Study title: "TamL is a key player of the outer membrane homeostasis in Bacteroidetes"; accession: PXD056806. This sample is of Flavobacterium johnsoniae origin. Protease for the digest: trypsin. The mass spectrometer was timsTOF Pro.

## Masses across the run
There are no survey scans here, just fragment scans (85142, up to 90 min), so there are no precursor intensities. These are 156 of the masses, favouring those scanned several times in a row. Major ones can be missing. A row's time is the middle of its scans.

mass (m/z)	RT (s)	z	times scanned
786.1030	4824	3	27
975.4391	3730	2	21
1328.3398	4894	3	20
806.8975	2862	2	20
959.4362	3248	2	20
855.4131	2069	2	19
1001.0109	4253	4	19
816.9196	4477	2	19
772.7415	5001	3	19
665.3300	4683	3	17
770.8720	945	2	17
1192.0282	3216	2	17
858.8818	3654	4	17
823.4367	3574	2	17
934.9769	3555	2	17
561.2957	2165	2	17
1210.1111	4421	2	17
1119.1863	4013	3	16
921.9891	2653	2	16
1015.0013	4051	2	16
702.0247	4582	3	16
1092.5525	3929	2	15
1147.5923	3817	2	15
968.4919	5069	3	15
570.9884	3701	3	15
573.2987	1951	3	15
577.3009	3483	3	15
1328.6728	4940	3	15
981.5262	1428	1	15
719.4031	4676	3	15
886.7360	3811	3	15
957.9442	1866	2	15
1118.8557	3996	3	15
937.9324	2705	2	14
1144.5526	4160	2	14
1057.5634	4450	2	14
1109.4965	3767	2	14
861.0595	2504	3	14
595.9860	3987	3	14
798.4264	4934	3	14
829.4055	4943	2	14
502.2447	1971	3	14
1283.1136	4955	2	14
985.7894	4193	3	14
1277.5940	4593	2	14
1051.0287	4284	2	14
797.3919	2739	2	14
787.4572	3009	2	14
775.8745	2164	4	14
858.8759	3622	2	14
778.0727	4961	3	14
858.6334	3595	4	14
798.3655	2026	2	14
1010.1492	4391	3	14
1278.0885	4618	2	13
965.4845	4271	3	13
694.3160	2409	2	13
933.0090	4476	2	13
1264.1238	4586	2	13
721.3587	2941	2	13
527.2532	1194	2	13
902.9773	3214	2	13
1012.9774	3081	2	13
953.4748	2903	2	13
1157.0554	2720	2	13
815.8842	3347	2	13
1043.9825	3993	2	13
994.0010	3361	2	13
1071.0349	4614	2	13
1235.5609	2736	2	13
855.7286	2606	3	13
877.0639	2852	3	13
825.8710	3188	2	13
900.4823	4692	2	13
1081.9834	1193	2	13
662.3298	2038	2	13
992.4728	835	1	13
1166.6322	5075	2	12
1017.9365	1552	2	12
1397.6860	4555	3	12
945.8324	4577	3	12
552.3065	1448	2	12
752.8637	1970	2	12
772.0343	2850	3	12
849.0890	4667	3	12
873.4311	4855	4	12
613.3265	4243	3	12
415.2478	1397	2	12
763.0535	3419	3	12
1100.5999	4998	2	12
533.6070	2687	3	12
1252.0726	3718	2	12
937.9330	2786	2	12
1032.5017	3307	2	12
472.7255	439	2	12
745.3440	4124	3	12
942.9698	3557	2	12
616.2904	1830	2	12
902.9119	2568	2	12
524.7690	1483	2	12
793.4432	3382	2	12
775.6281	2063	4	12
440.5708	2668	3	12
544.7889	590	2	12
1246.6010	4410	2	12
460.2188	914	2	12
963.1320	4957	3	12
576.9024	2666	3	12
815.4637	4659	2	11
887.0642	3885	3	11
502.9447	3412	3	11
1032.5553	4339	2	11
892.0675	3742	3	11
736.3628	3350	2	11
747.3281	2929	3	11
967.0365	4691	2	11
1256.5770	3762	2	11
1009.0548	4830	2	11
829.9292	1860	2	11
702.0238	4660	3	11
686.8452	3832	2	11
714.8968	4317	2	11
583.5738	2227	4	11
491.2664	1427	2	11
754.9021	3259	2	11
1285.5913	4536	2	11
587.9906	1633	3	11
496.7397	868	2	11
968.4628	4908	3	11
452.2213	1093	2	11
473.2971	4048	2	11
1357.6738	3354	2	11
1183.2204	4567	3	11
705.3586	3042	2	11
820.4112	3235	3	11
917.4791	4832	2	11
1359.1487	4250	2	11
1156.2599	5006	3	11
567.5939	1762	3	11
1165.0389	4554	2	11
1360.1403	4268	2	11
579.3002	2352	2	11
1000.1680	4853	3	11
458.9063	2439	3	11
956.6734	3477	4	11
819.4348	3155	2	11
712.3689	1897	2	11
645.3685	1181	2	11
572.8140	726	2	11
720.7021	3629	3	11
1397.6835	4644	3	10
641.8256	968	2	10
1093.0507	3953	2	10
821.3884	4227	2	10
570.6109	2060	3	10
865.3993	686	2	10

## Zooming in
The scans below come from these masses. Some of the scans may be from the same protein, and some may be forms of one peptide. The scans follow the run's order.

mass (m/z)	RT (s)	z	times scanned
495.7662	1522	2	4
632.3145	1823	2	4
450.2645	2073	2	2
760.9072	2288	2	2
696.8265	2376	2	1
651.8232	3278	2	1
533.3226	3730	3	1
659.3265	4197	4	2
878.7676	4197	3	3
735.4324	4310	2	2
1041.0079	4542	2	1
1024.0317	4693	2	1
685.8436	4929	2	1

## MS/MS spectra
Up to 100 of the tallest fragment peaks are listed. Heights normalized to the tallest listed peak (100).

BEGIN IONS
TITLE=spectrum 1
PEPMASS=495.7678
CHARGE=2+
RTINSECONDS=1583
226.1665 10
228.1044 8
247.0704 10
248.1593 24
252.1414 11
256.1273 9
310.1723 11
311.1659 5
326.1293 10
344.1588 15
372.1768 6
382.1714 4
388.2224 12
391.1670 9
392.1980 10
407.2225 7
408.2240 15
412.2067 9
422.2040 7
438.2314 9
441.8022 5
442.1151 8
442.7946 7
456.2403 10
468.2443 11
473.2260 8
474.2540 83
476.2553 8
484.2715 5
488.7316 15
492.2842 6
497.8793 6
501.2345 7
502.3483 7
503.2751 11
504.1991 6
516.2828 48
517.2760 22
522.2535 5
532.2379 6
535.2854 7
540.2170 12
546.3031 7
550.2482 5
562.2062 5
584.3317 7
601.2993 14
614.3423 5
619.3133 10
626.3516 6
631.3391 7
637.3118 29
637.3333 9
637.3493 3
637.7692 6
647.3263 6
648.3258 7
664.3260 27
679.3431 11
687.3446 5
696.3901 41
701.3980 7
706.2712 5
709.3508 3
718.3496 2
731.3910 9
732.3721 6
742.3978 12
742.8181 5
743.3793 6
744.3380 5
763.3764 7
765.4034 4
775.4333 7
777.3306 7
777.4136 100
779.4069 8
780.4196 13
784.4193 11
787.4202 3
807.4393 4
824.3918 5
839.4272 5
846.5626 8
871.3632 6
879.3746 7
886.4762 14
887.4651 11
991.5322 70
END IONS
Fragment matches: y6 777.4136; y5 664.3260; y4-H2O 517.2760; y2 310.1723; b4 456.2403; b4-H2O 438.2314; y4 535.2854; y3 407.2225
Best candidate: NVLEQPYK
Confidence: very strong, 99%

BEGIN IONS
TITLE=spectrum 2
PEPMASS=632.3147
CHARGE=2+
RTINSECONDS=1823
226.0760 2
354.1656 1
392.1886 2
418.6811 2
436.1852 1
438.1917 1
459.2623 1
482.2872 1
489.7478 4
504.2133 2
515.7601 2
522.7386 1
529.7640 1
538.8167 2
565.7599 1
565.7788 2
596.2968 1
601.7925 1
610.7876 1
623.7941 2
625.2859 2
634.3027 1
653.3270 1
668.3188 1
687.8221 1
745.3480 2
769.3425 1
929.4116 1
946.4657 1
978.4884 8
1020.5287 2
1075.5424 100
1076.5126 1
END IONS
Fragment matches: y10 1075.5424; y9 978.4884; y9 2+ 489.7478; p-NH3 2+ 623.7941; y10-NH3 2+ 529.7640; y5 596.2968; y6 653.3270; b7 668.3188
Best candidate: TSPPDLGAYQSK
Confidence: strong, 90%

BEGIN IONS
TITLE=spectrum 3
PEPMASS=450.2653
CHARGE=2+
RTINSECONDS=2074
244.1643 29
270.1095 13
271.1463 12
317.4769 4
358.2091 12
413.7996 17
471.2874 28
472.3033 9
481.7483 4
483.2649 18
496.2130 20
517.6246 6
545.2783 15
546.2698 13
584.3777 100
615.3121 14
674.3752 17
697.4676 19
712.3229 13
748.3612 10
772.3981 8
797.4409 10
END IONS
Fragment matches: y5 584.3777; y2 244.1643; y4 471.2874; y6 697.4676; y3 358.2091
Best candidate: SDIILNPK
Confidence: very strong, 99%

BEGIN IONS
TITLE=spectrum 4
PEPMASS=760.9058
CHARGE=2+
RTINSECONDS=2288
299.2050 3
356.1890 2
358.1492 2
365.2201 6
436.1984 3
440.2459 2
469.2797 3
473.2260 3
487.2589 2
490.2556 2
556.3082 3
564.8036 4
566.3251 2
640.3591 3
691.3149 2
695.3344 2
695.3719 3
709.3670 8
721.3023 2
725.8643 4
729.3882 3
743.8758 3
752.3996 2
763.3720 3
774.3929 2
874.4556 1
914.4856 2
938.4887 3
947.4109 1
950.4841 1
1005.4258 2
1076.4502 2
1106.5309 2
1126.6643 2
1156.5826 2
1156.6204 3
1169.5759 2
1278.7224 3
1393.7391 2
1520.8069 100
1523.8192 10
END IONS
Fragment matches: p 1520.8069; y3 365.2201; y12 1278.7224; y7 695.3719; y9 938.4887; p-NH3 2+ 752.3996; b11 1156.5826; b3 356.1890
Best candidate: NQLNIDKTSAAFAK
Confidence: strong, 90%

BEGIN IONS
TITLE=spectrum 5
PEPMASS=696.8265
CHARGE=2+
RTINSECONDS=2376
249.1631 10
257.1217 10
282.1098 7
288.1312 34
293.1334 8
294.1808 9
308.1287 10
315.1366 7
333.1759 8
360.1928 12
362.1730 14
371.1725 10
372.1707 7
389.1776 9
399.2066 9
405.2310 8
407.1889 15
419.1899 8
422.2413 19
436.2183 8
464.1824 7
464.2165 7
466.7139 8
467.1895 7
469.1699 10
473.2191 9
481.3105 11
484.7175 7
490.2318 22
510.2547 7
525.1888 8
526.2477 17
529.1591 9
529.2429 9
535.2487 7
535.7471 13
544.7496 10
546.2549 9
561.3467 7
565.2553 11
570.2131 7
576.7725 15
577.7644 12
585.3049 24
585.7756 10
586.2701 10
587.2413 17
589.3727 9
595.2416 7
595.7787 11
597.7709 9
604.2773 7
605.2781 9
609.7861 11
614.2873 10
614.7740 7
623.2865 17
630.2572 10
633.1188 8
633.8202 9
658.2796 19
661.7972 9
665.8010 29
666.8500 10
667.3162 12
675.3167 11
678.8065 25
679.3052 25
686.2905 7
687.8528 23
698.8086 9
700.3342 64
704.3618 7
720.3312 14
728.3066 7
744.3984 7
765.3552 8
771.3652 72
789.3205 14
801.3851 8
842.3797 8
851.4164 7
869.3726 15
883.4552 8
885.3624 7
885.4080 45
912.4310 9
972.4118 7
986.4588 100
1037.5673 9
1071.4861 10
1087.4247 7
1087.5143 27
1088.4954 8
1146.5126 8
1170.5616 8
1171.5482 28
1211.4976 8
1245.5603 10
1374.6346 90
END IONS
Fragment matches: y8 986.4588; y6 771.3652; y5 700.3342; y7 885.4080; b3-H2O 288.1312; y10-NH3 1171.5482; y9 1087.5143; y4 585.3049; b5-H2O 490.2318; y3 422.2413; y11 2+ 623.2865; b4 407.1889; y9-NH3 2+ 535.7471; b7-H2O 675.3167; y10-H2O 2+ 585.7756; y10-NH3 2+ 586.2701; y11-H2O 2+ 614.2873; y11 1245.5603; y2 294.1808; b4-H2O 389.1776; y10-H2O 1170.5616; y11-NH3 2+ 614.7740; y9-H2O 2+ 535.2487; b6-H2O 604.2773
Best candidate: FGTTTNADYQFK
Confidence: very strong, 99%

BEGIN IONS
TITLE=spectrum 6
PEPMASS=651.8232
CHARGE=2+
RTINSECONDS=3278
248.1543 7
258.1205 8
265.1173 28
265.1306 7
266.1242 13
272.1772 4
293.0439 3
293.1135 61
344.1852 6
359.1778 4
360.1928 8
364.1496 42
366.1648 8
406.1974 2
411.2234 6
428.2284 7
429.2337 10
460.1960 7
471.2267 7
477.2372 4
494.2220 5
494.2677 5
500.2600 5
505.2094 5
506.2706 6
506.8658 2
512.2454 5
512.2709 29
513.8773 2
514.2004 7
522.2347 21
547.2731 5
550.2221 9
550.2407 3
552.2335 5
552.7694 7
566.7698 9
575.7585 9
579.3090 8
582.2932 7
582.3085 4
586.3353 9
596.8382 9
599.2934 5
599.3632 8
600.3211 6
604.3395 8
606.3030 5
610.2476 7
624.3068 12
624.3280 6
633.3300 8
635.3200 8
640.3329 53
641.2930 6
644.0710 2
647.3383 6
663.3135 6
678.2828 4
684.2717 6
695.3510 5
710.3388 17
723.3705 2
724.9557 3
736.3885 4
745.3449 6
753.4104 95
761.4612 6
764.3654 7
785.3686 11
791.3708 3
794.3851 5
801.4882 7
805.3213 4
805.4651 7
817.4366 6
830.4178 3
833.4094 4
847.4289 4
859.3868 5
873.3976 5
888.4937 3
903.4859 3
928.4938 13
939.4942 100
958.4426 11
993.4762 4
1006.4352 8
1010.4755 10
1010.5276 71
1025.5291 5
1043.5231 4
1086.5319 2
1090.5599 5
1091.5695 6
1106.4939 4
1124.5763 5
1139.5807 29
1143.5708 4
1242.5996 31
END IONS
Fragment matches: y7 939.4942; y6 753.4104; y8 1010.5276; b2 293.1135; y5 640.3329; b3 364.1496; y9 1139.5807; y4 512.2709; a2 265.1173; a4 522.2347; b4 550.2221; a5 635.3200; internal-TYT 366.1648; internal-WIQ 428.2284; y3 411.2234; b5 663.3135; internal-QTYT 494.2220; y6-NH3 736.3885; b6 791.3708
Best candidate: YEAWIQTYTK
Confidence: very strong, 99%

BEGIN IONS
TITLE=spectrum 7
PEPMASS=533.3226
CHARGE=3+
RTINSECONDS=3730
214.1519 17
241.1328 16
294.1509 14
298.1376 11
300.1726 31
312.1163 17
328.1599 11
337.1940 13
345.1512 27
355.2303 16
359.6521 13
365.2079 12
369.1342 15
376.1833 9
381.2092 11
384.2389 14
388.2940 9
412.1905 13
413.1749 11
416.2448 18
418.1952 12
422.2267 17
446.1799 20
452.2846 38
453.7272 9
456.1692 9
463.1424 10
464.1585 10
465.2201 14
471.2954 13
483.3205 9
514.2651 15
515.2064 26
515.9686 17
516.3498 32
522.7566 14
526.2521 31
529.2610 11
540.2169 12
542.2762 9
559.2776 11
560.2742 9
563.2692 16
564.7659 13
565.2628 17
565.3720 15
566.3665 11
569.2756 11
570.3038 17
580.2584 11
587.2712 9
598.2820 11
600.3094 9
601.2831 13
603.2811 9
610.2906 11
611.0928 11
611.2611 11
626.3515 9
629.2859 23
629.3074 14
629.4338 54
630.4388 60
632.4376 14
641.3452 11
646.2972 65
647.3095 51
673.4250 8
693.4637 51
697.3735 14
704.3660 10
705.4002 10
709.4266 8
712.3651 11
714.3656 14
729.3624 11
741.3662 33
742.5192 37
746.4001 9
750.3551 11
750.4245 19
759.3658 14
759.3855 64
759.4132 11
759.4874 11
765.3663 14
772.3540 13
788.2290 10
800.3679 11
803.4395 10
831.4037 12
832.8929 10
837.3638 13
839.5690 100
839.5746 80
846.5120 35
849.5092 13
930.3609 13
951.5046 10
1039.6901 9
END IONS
Fragment matches: y7 839.5690; b6 646.2972; b7 759.3855; y5 629.4338; internal-PIIQLK 693.4637; internal-PIIQ 452.2846; y6 742.5192; b7-H2O 741.3662; y4 516.3498; b6-NH3 629.2859; b4 446.1799; internal-PIIQL 565.3720; a4 418.1952; b5 559.2776; b9-H2O 951.5046; y3 388.2940; y9 1039.6901
Best candidate: SKDDISIPIIQLKK
Confidence: very strong, 99%

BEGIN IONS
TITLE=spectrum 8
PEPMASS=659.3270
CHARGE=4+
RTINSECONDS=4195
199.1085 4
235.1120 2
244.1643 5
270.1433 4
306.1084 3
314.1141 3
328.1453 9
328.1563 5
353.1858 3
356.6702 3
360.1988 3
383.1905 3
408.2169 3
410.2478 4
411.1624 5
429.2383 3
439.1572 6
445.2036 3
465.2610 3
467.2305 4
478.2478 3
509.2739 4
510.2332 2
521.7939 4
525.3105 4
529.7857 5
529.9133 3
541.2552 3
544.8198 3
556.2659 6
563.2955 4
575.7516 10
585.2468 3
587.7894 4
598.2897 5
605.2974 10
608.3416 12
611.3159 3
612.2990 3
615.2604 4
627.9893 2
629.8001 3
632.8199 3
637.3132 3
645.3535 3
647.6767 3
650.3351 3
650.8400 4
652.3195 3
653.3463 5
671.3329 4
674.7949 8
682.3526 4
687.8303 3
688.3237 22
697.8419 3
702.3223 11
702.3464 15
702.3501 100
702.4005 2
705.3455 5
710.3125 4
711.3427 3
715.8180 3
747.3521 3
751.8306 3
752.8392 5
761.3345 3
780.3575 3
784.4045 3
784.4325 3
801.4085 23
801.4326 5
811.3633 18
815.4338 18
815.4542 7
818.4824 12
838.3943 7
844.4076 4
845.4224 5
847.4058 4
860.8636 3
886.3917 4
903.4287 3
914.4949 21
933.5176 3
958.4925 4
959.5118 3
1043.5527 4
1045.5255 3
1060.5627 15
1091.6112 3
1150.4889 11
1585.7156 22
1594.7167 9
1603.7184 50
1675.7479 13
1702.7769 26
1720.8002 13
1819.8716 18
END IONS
Fragment matches: y6 702.3501; b16-H2O 1603.7184; b17-H2O 1702.7769; y8 914.4949; b16 2+ 811.3633; b18 1819.8716; y7 815.4338; b17 1720.8002; y11 2+ 608.3416; b11 1150.4889; y5 605.2974; b11 2+ 575.7516; b13 2+ 674.7949; b4 439.1572; y2 244.1643; a4 411.1624; b14 2+ 710.3125; b12-H2O 2+ 615.2604; internal-PT 199.1085; internal-PTA 270.1433; y18-NH3 2+ 959.5118; y7 2+ 408.2169; b15-H2O 2+ 751.8306; b16 3+ 541.2552
Best candidate: DDAHGFGALEHPTATTVVLPETMPK
Confidence: strong, 90%

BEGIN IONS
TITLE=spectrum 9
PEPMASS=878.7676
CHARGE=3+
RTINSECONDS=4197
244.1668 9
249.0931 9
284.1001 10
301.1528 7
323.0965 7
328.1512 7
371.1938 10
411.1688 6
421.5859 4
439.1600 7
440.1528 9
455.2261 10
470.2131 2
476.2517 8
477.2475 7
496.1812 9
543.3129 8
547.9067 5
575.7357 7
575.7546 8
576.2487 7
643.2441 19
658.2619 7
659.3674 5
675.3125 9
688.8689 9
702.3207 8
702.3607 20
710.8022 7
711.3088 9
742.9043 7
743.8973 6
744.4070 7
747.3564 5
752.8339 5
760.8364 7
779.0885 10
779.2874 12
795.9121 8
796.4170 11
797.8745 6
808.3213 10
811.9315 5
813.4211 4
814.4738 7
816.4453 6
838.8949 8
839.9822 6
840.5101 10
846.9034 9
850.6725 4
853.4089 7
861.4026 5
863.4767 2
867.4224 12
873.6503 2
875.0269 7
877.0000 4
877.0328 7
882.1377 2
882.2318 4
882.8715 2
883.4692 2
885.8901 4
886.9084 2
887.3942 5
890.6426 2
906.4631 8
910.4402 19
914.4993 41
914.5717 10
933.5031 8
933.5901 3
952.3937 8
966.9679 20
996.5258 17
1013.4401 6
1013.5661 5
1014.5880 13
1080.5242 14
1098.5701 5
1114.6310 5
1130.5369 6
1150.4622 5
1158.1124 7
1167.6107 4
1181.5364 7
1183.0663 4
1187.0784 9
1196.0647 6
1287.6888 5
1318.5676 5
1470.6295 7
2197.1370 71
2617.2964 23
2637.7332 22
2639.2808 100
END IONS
The same neutral mass as scan 8, at another charge and at about the same time. The peaks in common include that scan's b4, b11 2+, y2, y6 and y8.
Fragment matches: y8 914.4993; y6 702.3607; b19 2+ 966.9679; b18 2+ 910.4402; b6 643.2441; y19 2+ 996.5258; internal-GALE 371.1938; y2 244.1668; b5 496.1812; b23-H2O 2+ 1187.0784; b11 2+ 575.7546; y4 476.2517; internal-PET 328.1512; internal-LEHP 477.2475; y14 2+ 742.9043; y22-H2O 2+ 1158.1124; b4 439.1600; b15 2+ 760.8364; b10 1013.4401; b23 2+ 1196.0647; b22 2+ 1130.5369; y10 1114.6310; y9 1013.5661; y21 2+ 1098.5701
Best candidate: DDAHGFGALEHPTATTVVLPETMPK
Confidence: very strong, 99%

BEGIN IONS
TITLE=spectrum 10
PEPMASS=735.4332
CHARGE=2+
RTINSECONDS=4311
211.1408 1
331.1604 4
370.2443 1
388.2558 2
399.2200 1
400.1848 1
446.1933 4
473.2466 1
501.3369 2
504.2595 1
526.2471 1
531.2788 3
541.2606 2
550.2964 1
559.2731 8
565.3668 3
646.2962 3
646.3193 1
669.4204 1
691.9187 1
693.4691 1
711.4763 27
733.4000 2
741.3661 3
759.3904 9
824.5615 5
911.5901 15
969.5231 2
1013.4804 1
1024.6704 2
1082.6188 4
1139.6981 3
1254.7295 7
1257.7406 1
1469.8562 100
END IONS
Relative to scan 7, this peptide measures about 128.09 Da lighter. Shared peaks include that scan's b5, b6 and b7. Shifted by that mass: scan 7's y4 to 388.2558 (y3 here), y5 to 501.3369 (y4 here), y7 to 711.4763 (y6 here), y9 to 911.5901 (y8 here).
Fragment matches: p 1469.8562; y6 711.4763; y8 911.5901; b7 759.3904; b5 559.2731; y11 1254.7295; y7 824.5615; b3 331.1604; b4 446.1933; b10 1082.6188; internal-PIIQL 565.3668; b7-H2O 741.3661; b6 646.2962; a5 531.2788; y10 1139.6981; y4 501.3369; y9 1024.6704; y3 388.2558; b9 969.5231; b5-H2O 541.2606; y12 2+ 691.9187; y3-H2O 370.2443
Best candidate: SKDDISIPIIQLK
Confidence: very strong, 99%

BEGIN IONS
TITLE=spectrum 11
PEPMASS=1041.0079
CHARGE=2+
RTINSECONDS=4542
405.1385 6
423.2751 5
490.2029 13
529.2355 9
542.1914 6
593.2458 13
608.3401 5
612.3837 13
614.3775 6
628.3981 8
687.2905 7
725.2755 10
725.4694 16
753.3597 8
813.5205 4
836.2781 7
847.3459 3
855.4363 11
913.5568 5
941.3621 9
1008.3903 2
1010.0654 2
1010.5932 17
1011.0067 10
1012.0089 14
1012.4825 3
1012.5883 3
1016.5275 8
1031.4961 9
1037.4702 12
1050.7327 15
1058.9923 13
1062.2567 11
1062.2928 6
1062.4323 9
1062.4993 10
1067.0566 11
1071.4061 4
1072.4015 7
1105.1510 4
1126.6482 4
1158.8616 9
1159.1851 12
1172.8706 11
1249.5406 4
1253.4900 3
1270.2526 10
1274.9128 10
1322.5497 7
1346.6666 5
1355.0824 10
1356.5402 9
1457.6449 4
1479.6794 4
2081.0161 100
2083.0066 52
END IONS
Fragment matches: p 2081.0161; y9 1010.5932; y6 725.4694; y5 612.3837; b13 1356.5402; y8 913.5568; b10 1071.4061
Best candidate: YSGGGDWYANPTSLPNLIR
Confidence: weak, 60%

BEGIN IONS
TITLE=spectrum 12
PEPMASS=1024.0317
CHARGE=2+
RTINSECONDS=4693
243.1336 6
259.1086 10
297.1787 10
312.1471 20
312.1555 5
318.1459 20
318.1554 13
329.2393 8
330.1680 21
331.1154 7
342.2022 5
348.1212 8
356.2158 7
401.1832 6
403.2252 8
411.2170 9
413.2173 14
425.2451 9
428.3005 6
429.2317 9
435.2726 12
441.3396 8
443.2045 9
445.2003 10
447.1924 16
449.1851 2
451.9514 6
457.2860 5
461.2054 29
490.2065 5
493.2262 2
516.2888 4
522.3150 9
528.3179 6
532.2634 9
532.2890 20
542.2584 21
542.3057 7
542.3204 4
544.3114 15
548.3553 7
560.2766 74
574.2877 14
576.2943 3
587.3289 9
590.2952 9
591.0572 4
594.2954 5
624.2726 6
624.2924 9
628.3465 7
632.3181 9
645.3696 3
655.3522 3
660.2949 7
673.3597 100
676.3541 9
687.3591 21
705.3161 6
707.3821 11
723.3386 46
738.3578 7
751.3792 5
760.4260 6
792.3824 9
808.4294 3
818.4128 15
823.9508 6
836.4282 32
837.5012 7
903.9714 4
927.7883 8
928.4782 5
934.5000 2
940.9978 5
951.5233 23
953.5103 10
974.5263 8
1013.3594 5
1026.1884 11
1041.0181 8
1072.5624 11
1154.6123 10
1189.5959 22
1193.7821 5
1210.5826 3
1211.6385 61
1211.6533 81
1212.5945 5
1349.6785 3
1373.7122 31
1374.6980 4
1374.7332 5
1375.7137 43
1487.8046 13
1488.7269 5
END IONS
Fragment matches: b6 673.3597; b5 560.2766; y10 1211.6385; b7 836.4282; b4 461.2054; y8 951.5233; b5-H2O 542.2584; b3 330.1680; internal-SMV 318.1459; internal-ESMV 447.1924; b7-H2O 818.4128; y12 1487.8046; y3 435.2726; b4-H2O 443.2045; internal-ESM 348.1212; y4 548.3553; b2 243.1336; b3-H2O 312.1555; y11 1374.6980; a7 808.4294; b6-H2O 655.3522; b10 1210.5826; y8-NH3 934.5000
Best candidate: IESMVIYPYNTSTIFLR
Confidence: very strong, 99%

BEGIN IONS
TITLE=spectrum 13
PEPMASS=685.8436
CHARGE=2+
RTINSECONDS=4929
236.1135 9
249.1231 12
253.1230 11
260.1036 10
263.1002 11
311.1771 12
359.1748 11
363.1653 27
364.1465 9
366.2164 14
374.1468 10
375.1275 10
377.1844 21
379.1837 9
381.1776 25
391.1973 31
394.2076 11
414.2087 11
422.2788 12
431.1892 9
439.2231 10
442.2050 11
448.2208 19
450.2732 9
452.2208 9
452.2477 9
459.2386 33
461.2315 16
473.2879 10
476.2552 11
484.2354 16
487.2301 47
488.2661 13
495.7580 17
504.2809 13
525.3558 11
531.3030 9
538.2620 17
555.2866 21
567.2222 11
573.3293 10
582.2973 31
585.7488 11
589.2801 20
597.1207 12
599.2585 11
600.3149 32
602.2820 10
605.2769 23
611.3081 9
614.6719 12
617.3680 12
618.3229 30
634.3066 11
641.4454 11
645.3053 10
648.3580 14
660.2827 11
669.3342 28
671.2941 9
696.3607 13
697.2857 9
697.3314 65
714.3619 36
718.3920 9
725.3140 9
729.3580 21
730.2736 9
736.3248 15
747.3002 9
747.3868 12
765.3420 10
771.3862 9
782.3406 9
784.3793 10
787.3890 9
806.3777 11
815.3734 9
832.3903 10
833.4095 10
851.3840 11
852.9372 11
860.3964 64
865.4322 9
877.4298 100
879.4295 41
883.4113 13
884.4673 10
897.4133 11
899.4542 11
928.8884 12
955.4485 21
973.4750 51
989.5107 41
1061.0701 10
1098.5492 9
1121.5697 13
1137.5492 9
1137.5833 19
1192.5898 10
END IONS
Fragment matches: b8 877.4298; b7-NH3 697.3314; b8-NH3 860.3964; b9-NH3 973.4750; b5 487.2301; b7 714.3619; a5 459.2386; b6 600.3149; b6-H2O 582.2973; internal-INY 391.1973; y3-H2O 363.1653; y3 381.1776; b10 1137.5833; internal-IINY 504.2809; b7-H2O 696.3607; y4-H2O 476.2552; b3 260.1036; b4 374.1468; y7 884.4673; y3-NH3 364.1465
Best candidate: MGANIINYIFTN
Confidence: very strong, 99%

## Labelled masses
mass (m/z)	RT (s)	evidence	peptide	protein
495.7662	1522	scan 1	NVLEQPYK	Peptidase family M61 domain protein (A5FHC7)
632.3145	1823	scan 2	TSPPDLGAYQSK	Hypothetical lipoprotein (A5FAP7)
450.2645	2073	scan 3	SDIILNPK	Candidate alpha-glycosyltransferase Glycosyltransferase family 4 (A5FN35)
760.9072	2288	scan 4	NQLNIDKTSAAFAK	Hypothetical lipoprotein (A5FAP7)
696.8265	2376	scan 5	FGTTTNADYQFK	Hypothetical lipoprotein (A5FAP7)
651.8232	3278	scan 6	YEAWIQTYTK	Deoxyadenosine/deoxycytidine kinase (A0A1M6QWI6)
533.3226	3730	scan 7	SKDDISIPIIQLKK	Hypothetical lipoprotein (A5FAP7)
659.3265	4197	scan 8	DDAHGFGALEHPTATTVVLPETMPK	Peptidase family M61 domain protein (A5FHC7)
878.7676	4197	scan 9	DDAHGFGALEHPTATTVVLPETMPK	Peptidase family M61 domain protein (A5FHC7)
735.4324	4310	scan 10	SKDDISIPIIQLK	Hypothetical lipoprotein (A5FAP7)
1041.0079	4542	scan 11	YSGGGDWYANPTSLPNLIR (uncertain)	DUF4159 domain-containing protein (A0A1M5IEB9), if the peptide is right
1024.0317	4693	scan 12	IESMVIYPYNTSTIFLR	Candidate alpha-glycosyltransferase Glycosyltransferase family 4 (A5FN35)
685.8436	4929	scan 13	MGANIINYIFTN	DUF4159 domain-containing protein (A0A1M5IEB9)

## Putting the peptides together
- Scans 1, 8 and 9: 2 peptides of Peptidase family M61 domain protein (Fjoh_2360, A5FHC7). These scans cover residues 276-300 and 395-402 of its 617 residues.
- Scans 2, 4, 5, 7 and 10: 5 peptides of Hypothetical lipoprotein (Fjoh_4720, A5FAP7). These scans cover residues 61-74, 423-434, 457-470 and 487-498 of its 503 residues.
- Scans 3 and 12: 2 peptides of Candidate alpha-glycosyltransferase Glycosyltransferase family 4 (Fjoh_0340, A5FN35). These scans cover residues 78-94 and 174-181 of its 366 residues.